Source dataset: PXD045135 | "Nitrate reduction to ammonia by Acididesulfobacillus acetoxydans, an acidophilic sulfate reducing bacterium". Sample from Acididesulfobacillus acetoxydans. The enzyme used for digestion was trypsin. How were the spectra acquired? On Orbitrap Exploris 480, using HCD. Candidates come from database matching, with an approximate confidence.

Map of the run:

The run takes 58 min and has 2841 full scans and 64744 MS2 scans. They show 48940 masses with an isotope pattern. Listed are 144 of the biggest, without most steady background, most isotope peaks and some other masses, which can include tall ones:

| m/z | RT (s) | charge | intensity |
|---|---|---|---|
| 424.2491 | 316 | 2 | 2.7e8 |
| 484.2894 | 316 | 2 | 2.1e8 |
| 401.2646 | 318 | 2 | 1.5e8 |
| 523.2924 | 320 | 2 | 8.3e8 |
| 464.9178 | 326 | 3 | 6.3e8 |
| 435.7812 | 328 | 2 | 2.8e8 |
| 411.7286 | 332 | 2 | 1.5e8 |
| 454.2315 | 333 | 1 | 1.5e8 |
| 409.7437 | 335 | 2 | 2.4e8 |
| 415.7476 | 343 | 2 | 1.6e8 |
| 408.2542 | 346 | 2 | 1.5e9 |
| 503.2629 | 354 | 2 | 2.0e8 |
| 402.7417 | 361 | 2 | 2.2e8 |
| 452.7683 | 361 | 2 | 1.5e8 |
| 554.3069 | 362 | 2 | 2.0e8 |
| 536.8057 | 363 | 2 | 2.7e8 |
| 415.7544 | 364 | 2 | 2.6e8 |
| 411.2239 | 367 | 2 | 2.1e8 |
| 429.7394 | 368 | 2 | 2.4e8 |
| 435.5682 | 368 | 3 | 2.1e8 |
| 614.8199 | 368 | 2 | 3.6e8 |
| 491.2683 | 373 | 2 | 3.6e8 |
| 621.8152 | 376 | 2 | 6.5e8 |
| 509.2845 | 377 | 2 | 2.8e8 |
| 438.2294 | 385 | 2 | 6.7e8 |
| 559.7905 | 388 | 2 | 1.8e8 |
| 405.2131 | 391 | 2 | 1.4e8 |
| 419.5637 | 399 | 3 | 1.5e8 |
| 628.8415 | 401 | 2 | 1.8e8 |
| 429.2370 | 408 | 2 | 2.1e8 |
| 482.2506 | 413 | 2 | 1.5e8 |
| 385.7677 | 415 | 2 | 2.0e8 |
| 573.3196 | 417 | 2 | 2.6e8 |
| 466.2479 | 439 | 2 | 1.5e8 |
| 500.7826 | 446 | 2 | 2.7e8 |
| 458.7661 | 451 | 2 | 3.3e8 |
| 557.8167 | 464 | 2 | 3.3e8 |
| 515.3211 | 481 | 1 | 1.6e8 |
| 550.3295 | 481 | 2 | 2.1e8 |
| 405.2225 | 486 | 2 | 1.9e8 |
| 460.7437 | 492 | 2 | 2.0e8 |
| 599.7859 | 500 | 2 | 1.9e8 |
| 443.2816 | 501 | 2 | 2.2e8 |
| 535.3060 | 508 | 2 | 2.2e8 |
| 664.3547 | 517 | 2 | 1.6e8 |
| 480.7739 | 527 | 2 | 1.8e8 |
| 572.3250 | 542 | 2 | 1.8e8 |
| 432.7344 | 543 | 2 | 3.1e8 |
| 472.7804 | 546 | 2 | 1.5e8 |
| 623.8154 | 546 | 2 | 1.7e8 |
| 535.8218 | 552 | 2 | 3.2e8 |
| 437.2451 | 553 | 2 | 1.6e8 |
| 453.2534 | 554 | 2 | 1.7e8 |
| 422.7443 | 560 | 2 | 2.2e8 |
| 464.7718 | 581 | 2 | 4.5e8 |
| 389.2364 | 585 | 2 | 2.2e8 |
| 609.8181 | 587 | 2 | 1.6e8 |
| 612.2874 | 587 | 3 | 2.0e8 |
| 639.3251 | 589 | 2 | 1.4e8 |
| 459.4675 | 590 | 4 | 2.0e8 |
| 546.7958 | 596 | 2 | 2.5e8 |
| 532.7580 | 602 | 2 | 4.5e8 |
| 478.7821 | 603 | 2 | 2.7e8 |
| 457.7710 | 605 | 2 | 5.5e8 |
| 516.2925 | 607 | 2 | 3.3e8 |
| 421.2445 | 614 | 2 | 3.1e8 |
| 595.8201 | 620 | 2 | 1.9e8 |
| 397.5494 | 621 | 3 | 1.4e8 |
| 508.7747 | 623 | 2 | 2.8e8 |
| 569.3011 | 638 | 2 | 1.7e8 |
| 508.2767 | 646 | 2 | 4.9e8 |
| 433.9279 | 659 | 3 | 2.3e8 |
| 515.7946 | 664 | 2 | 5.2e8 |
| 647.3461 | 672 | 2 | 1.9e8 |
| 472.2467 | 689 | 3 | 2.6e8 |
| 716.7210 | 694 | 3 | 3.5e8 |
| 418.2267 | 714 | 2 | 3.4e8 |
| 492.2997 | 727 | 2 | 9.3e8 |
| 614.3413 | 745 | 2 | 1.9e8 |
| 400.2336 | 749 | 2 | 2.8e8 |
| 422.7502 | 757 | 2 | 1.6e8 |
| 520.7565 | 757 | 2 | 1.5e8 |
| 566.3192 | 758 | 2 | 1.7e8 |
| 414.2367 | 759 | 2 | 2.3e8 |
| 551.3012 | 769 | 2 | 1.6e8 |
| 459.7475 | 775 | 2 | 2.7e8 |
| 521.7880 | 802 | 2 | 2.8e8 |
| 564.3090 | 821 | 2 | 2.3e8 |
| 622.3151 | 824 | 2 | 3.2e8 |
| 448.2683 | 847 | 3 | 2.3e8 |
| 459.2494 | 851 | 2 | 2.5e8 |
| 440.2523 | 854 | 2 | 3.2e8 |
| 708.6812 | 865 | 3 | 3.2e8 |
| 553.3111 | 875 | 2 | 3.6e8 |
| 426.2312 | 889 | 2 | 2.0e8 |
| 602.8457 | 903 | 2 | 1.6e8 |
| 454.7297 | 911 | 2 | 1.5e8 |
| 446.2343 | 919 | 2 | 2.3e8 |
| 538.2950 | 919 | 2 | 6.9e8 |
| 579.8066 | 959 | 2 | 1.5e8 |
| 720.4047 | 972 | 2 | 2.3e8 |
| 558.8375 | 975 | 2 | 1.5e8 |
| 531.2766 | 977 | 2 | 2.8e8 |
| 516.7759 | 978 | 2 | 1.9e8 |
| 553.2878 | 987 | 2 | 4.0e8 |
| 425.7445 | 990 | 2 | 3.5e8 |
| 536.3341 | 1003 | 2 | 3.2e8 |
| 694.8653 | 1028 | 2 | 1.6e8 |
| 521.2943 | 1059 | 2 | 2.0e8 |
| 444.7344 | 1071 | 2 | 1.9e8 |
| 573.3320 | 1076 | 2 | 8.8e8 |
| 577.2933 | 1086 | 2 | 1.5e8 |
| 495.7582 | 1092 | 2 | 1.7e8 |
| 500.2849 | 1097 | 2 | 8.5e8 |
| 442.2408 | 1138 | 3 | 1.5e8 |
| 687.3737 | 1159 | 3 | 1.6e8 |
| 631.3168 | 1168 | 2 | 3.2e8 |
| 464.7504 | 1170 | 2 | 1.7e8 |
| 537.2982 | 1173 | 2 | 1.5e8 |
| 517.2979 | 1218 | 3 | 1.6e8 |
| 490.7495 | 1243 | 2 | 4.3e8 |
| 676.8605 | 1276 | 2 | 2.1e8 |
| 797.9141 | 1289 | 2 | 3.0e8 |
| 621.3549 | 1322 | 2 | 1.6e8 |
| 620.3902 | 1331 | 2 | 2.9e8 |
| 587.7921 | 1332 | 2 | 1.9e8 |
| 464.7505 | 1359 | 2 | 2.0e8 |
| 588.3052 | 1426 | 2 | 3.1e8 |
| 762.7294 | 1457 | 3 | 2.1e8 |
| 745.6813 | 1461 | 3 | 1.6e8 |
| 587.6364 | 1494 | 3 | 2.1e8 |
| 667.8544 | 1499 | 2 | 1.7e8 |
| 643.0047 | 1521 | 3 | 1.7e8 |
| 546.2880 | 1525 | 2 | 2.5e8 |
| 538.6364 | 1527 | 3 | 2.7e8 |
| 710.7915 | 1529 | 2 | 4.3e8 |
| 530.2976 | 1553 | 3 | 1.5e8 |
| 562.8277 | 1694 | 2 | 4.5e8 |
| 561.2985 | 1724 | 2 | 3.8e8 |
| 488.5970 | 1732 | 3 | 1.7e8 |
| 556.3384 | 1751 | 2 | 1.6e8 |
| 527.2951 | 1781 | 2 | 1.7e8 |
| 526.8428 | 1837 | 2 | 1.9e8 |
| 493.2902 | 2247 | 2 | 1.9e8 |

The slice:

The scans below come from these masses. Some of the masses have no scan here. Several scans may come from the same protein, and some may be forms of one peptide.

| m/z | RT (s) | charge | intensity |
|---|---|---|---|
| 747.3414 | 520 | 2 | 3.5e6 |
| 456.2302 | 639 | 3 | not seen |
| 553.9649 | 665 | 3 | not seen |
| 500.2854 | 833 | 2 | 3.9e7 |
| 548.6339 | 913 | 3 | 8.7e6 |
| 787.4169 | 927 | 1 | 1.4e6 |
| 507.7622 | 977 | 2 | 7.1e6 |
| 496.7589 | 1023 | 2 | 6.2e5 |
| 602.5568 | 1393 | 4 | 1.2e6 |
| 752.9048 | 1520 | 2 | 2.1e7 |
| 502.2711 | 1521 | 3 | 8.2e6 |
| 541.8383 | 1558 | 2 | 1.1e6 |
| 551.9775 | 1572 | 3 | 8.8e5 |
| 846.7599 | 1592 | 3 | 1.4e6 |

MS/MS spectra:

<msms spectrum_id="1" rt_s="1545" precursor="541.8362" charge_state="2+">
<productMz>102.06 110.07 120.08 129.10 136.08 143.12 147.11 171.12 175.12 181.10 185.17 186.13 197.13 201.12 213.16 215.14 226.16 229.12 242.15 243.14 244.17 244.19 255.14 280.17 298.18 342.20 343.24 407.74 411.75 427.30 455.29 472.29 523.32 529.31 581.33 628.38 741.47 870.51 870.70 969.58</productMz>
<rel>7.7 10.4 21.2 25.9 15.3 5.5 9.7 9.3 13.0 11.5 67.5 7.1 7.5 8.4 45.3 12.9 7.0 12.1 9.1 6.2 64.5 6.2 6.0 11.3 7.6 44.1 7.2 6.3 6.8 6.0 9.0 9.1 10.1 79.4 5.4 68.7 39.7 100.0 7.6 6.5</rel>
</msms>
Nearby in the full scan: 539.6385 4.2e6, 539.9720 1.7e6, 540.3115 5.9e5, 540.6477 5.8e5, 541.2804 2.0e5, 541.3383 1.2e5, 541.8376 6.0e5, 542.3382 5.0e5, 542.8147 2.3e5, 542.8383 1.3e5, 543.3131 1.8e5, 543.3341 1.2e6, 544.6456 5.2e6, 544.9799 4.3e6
Fragment matches:
* 102.06 = imm(E)
* 175.12 = y1
* 185.17 = a2
* 201.12 = SL internal
* 213.16 = b2
* 215.14 = EI-CO internal
* 229.12 = VE internal
* 243.14 = EI internal
* 255.14 = y2-NH3
* 280.17 = SLP-H2O internal
* 298.18 = SLP internal
* 342.20 = b3
* 427.30 = a4
* 455.29 = b4
* 472.29 = y4
* 529.31 = y5
* 628.38 = y6
* 741.47 = y7
* 870.51 = y8
* 969.58 = y9
Peptide candidates:
1. LVEIVGSLPR, 0.99
From: AMP-dependent synthetase/ligase (DEACI_0559, A0A8S0W3A0)

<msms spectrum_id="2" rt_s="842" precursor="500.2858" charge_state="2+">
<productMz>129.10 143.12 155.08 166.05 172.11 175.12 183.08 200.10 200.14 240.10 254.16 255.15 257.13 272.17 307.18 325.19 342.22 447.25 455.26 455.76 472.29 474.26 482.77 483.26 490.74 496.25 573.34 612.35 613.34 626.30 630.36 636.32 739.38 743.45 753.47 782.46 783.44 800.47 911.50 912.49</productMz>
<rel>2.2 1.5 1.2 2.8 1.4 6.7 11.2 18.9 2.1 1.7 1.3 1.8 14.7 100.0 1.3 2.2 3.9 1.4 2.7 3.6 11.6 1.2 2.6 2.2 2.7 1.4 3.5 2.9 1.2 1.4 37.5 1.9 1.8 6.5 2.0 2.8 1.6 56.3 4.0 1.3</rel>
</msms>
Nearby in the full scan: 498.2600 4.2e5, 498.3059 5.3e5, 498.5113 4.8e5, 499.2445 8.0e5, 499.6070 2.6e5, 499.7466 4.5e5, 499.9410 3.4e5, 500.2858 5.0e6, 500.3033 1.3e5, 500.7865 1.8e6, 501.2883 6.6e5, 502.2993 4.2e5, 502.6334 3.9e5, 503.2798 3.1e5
Fragment matches:
* 172.11 = a2
* 175.12 = y1
* 183.08 = b2-NH3
* 200.10 = b2
* 240.10 = b3-NH3
* 257.13 = b3
* 455.26 = y4-NH3
* 455.76 = y9-H2O 2+
* 472.29 = y4
* 573.34 = y5
* 612.35 = y6-H2O
* 613.34 = y6-NH3
* 630.36 = y6
* 743.45 = y7
* 782.46 = y8-H2O
* 783.44 = y8-NH3
* 800.47 = y8
* 911.50 = y9-NH3
Peptide candidates:
1. AQGIGTPSLR, 0.99
From: 4Fe-4S ferredoxin, iron-sulphur binding, conserved site (DEACI_1303, A0A8S0X498)

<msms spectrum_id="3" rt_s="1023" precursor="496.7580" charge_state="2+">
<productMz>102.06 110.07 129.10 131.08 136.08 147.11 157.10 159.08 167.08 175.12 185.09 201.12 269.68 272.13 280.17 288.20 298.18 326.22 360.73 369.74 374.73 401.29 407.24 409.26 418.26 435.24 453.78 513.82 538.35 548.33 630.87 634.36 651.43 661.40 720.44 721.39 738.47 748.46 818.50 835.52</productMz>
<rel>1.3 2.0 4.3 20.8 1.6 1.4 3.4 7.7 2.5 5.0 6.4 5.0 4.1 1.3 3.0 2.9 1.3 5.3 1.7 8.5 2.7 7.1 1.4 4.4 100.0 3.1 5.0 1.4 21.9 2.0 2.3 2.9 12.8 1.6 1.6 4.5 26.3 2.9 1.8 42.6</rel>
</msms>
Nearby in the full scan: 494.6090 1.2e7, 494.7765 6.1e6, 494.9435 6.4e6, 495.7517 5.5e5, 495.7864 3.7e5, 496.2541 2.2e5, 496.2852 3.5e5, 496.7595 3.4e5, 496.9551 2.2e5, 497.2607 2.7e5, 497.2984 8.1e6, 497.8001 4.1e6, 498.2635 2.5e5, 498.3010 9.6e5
Fragment matches:
* 129.10 = y1-H2O
* 136.08 = imm(Y)
* 147.11 = y1
* 272.13 = b3
* 634.36 = y6
* 721.39 = y7
Peptide candidates:
1. DGVSPYGLGK, 0.90
From: C-terminal-processing peptidase S41A (DEACI_0225, A0A8S0W684)

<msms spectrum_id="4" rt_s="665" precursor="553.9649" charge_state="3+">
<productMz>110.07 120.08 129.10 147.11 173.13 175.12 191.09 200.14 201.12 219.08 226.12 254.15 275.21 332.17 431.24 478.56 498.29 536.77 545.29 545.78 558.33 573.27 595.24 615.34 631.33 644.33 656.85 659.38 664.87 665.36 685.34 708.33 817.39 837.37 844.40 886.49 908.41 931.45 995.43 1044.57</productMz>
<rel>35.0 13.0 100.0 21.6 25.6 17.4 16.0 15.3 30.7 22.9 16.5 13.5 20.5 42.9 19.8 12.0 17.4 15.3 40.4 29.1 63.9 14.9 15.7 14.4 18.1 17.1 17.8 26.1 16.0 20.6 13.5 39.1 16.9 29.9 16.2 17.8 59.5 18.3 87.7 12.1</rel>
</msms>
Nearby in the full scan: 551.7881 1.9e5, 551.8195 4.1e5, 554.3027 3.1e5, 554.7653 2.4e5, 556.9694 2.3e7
Fragment matches:
* 129.10 = y1-H2O
* 147.11 = y1
* 191.09 = a2
* 219.08 = b2
* 275.21 = y2
* 332.17 = b3
* 431.24 = b4
* 558.33 = y5
* 615.34 = y12 2+
* 659.38 = y6
* 664.87 = y13 2+
* 685.34 = b7-H2O
* 1044.57 = y10
Peptide candidates:
1. M[Oxidation]AIVGQSANLTPADKK, 0.99
From: Pyrimidine-nucleoside phosphorylase (DEACI_1291, A0A8S0W2D9)
Probable co-eluting peptide: ISAELDM[Oxidation]EGK (2+, m/z 554.77): b2 201.12, y5 595.24, y6 708.33, y7 837.37, y8 908.41

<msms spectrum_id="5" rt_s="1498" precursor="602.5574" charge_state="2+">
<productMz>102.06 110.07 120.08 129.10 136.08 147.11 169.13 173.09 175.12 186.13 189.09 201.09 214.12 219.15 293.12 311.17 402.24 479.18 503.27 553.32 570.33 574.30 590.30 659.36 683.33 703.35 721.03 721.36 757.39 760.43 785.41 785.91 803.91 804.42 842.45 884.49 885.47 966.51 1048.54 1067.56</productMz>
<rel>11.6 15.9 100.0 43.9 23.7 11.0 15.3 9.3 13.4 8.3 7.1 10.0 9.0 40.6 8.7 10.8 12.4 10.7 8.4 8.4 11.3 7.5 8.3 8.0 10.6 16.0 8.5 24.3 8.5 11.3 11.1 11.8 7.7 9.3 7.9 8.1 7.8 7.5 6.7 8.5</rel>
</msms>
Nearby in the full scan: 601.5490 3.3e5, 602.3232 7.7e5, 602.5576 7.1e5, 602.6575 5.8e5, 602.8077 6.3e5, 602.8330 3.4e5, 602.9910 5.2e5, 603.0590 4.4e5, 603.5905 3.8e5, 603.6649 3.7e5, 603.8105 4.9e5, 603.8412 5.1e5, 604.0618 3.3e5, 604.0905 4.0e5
Fragment matches: none made
Peptide candidates: not identified

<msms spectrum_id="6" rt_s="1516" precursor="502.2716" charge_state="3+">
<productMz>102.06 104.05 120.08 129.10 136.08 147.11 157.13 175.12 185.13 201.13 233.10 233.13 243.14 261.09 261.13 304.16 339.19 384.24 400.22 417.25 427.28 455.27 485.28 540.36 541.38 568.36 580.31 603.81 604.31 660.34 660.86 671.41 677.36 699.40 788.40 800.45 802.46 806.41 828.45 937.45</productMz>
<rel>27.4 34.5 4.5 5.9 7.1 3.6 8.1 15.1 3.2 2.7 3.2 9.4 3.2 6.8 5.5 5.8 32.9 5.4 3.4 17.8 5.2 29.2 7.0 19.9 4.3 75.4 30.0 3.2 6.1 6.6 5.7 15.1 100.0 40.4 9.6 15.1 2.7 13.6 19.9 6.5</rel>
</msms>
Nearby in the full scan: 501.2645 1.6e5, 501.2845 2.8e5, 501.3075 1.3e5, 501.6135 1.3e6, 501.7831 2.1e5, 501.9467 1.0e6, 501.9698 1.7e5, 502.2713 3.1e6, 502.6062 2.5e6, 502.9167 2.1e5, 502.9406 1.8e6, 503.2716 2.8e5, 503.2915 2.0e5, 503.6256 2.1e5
Fragment matches:
* 102.06 = imm(E)
* 104.05 = imm(M)
* 136.08 = imm(Y)
* 157.13 = LA-CO internal
* 175.12 = y1
* 185.13 = LA internal
* 233.10 = ME-CO internal
* 233.13 = PY-CO internal
* 243.14 = LE internal
* 261.09 = ME internal
* 261.13 = PY internal
* 304.16 = y2
* 339.19 = y5 2+
* 384.24 = b3
* 400.22 = y3-NH3
* 417.25 = y3
* 427.28 = a4
* 455.27 = b4
* 540.36 = a5
* 568.36 = b5
* 580.31 = y4
* 660.34 = y5-NH3
* 671.41 = a6
* 677.36 = y5
* 699.40 = b6
* 788.40 = y6-H2O
* 800.45 = a7
* 806.41 = y6
* 828.45 = b7
* 937.45 = y7
Peptide candidates:
1. RNLALMEPYLER, 0.99
From: 4Fe-4S ferredoxin, iron-sulphur binding, conserved site (DEACI_1303, A0A8S0X498)

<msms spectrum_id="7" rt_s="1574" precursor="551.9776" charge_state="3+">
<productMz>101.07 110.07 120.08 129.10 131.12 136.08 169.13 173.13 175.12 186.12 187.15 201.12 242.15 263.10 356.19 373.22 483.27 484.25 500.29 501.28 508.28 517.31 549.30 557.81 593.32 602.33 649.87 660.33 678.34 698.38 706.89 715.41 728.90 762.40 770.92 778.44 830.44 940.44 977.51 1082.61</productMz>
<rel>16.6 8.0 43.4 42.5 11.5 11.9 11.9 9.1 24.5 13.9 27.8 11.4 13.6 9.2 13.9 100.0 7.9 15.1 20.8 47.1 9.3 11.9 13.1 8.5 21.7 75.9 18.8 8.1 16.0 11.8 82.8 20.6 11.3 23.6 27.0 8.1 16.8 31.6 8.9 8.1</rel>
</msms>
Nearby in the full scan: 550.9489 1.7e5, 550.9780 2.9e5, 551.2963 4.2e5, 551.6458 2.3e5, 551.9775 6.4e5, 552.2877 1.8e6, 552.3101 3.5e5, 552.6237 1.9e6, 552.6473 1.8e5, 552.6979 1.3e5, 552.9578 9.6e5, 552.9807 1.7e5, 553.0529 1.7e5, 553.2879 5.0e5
Fragment matches:
* 101.07 = imm(Q)
* 175.12 = y1
* 242.15 = b2
* 356.19 = b3
* 500.29 = y8 2+
* 557.81 = y9 2+
* 593.32 = y10 2+
* 649.87 = y11 2+
* 698.38 = y12-NH3 2+
* 706.89 = y12 2+
* 762.40 = y13-NH3 2+
* 770.92 = y13 2+
Peptide candidates:
1. IQNLADALREQVQR, 0.99
From: ATP phosphoribosyltransferase (hisG, A0A8S0X069)
Probable co-eluting peptide: GKYTVEFDLTQPTR (3+, m/z 552.29): b2 186.12, y3 373.22, y4 501.28, y5 602.33, b6 678.34, y6 715.41, y7 830.44, b8 940.44, y8 977.51

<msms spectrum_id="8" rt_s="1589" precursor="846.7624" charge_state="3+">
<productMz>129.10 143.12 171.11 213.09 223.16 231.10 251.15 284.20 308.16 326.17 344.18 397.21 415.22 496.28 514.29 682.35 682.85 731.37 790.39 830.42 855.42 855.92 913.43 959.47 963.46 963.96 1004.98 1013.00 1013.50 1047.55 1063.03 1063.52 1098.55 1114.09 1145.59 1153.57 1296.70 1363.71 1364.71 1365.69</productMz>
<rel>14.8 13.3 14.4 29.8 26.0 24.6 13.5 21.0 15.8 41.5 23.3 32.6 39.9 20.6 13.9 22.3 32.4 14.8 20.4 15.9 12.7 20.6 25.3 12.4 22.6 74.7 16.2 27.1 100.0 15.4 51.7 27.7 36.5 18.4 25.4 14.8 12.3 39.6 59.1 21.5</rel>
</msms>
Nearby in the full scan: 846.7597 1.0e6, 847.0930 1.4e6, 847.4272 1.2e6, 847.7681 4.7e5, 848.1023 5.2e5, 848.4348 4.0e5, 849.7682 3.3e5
Fragment matches:
* 129.10 = y1-H2O
* 143.12 = AV-CO internal
* 171.11 = AV internal
* 213.09 = b2-H2O
* 231.10 = b2
* 284.20 = IAV internal
* 326.17 = b3-H2O
* 344.18 = b3
* 397.21 = b4-H2O
* 415.22 = b4
* 496.28 = b5-H2O
* 514.29 = b5
* 682.35 = y13 2+
* 682.85 = y13 2+ isotope
* 731.37 = y7
* 790.39 = b15 2+
* 855.42 = y16 2+
* 855.92 = y16 2+ isotope
* 959.47 = y9
* 963.46 = y18 2+
* 1013.00 = y19 2+
* 1145.59 = y22-H2O 2+
* 1153.57 = y11
* 1363.71 = y13
* 1364.71 = y13 isotope
Peptide candidates:
1. ETIAVVTDMSQPLGHEVGNANEVK, 0.90
From: Pyrimidine-nucleoside phosphorylase (DEACI_1291, A0A8S0W2D9)

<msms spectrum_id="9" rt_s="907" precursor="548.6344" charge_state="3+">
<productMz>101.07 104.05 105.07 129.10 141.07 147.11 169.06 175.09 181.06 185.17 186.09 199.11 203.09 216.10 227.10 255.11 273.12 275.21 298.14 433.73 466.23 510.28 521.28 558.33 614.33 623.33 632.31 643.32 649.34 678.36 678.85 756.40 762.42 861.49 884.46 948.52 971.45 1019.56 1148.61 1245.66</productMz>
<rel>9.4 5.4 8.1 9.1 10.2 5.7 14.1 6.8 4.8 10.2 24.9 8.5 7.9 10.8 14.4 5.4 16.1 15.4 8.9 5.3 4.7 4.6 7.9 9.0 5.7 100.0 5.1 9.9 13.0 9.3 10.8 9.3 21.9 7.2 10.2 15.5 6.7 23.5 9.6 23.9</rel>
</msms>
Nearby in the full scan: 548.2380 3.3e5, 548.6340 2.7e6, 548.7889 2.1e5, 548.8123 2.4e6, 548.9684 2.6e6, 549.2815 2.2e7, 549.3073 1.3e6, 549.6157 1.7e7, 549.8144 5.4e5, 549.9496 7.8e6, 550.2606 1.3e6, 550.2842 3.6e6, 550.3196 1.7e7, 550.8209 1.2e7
Relative to scan 4, this peptide measures about 15.99 Da lighter. The peaks in common include that scan's y1, y2 and y5. Moved by the same mass: scan 4's b2 to 203.09.
Fragment matches:
* 101.07 = imm(Q)
* 104.05 = imm(M)
* 129.10 = y1-H2O
* 147.11 = y1
* 175.09 = a2
* 203.09 = b2
* 275.21 = y2
* 558.33 = y5
Peptide candidates:
1. MAIVGQSANLTPADKK, 0.90
From: Pyrimidine-nucleoside phosphorylase (DEACI_1291, A0A8S0W2D9)
Probable co-eluting peptide: ANSQPEASVLQMDKK (3+, m/z 549.28): b2 186.09, b3 273.12, y4 521.28, y5 649.34, y6 762.42, y7 861.49, y8 948.52, y9 1019.56, y10 1148.61, y11 1245.66

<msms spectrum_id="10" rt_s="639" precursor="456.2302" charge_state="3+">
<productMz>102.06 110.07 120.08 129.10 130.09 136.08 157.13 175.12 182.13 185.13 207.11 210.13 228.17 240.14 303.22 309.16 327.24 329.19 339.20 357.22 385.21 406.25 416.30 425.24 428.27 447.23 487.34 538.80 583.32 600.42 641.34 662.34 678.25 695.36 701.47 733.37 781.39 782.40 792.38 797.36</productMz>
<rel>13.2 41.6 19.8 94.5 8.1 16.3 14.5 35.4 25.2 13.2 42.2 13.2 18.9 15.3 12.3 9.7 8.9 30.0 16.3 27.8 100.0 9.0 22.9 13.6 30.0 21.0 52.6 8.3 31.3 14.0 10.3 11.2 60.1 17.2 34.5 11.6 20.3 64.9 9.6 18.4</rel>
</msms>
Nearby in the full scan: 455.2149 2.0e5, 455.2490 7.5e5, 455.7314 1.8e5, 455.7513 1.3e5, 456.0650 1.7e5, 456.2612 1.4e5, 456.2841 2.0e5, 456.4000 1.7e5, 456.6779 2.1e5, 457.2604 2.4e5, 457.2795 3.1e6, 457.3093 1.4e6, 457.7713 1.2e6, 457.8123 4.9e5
Fragment matches: none made
Peptide candidates: no confident match

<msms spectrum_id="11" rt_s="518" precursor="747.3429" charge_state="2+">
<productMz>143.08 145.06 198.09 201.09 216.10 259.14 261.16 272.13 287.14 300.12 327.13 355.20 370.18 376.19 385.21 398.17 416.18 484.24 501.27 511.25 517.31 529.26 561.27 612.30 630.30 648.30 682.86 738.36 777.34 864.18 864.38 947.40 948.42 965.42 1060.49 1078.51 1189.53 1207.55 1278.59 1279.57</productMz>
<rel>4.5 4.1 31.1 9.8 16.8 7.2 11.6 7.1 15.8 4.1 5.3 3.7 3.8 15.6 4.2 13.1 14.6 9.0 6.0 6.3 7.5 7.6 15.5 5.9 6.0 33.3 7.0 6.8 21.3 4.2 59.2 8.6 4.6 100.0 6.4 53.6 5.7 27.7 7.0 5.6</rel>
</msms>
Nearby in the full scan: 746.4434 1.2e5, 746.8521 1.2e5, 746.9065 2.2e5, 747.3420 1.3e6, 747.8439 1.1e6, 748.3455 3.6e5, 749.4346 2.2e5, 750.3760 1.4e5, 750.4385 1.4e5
Fragment matches:
* 143.08 = AA internal
* 145.06 = b2
* 198.09 = b3-H2O
* 201.09 = AE internal
* 216.10 = b3
* 259.14 = a4
* 261.16 = y3
* 272.13 = AAE internal
* 287.14 = b4
* 376.19 = y4
* 385.21 = AAEL internal
* 398.17 = b5-H2O
* 416.18 = b5
* 501.27 = a6
* 511.25 = b6-H2O
* 529.26 = b6
* 561.27 = y6
* 612.30 = b7-H2O
* 648.30 = y7
* 777.34 = y8
* 864.38 = y9
* 965.42 = y10
* 1060.49 = y11-H2O
* 1078.51 = y11
* 1189.53 = y12-H2O
* 1207.55 = y12
* 1278.59 = y13
Peptide candidates:
1. GSAAELTSESGQN[Deamidated]GGK, 0.98
From: 4Fe-4S ferredoxin, iron-sulphur binding, conserved site (DEACI_1303, A0A8S0X498)

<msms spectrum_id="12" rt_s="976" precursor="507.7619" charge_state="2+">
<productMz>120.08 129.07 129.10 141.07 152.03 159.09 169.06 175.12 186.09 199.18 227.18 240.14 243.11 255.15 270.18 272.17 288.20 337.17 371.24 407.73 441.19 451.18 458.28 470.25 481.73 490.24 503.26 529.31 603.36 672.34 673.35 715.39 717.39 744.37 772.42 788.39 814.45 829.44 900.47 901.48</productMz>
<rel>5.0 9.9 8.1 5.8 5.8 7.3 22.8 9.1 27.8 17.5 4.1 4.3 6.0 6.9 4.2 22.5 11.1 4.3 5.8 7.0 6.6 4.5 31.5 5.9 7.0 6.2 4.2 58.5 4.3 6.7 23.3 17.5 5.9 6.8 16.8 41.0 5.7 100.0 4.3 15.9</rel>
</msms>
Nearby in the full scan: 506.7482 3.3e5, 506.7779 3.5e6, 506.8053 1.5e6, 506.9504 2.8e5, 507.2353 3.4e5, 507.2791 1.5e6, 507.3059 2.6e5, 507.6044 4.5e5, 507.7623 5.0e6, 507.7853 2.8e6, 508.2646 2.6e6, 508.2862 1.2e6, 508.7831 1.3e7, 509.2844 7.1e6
Fragment matches:
* 159.09 = imm(W)
* 169.06 = b2-NH3
* 175.12 = y1
* 186.09 = b2
* 243.11 = b3
* 255.15 = y2-NH3
* 272.17 = y2
* 371.24 = y3
* 458.28 = y4
* 470.25 = y9-H2O 2+
* 529.31 = y5
* 715.39 = y6
* 772.42 = y7
* 829.44 = y8
Peptide candidates:
1. GQGGWASVPR, 0.99
From: C-terminal-processing peptidase S41A (DEACI_0225, A0A8S0W684)

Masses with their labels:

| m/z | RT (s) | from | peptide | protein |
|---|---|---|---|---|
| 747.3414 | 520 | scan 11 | GSAAELTSESGQN[Deamidated]GGK | 4Fe-4S ferredoxin, iron-sulphur binding, conserved site (A0A8S0X498) |
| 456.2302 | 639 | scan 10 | not assigned | - |
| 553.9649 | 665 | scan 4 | M[Oxidation]AIVGQSANLTPADKK | Pyrimidine-nucleoside phosphorylase (A0A8S0W2D9) |
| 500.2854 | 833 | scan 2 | AQGIGTPSLR | 4Fe-4S ferredoxin, iron-sulphur binding, conserved site (A0A8S0X498) |
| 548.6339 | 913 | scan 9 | MAIVGQSANLTPADKK | Pyrimidine-nucleoside phosphorylase (A0A8S0W2D9) |
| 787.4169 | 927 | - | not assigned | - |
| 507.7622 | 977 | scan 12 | GQGGWASVPR | C-terminal-processing peptidase S41A (A0A8S0W684) |
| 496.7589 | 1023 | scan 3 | DGVSPYGLGK | C-terminal-processing peptidase S41A (A0A8S0W684) |
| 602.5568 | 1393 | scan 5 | not assigned | - |
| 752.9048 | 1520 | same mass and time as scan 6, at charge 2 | RNLALMEPYLER | 4Fe-4S ferredoxin, iron-sulphur binding, conserved site (A0A8S0X498) |
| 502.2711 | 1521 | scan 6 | RNLALMEPYLER | 4Fe-4S ferredoxin, iron-sulphur binding, conserved site (A0A8S0X498) |
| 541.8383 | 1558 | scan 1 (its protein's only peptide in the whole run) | LVEIVGSLPR | AMP-dependent synthetase/ligase (A0A8S0W3A0) (rests on one peptide) |
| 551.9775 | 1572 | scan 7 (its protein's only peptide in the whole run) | IQNLADALREQVQR | hisG (rests on one peptide) |
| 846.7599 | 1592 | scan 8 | ETIAVVTDMSQPLGHEVGNANEVK | Pyrimidine-nucleoside phosphorylase (A0A8S0W2D9) |

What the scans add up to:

- Scans 2, 6 and 11: 3 peptides of 4Fe-4S ferredoxin, iron-sulphur binding, conserved site (DEACI_1303, A0A8S0X498). These scans cover residues 187-202, 288-299 and 370-379 of its 472 residues.
- Scans 3 and 12: 2 peptides of C-terminal-processing peptidase S41A (DEACI_0225, A0A8S0W684). These scans cover residues 440-449 and 512-521 of its 638 residues.
- Scans 4, 8 and 9: 2 peptides of Pyrimidine-nucleoside phosphorylase (DEACI_1291, A0A8S0W2D9). These scans cover residues 148-163 and 231-254 of its 433 residues.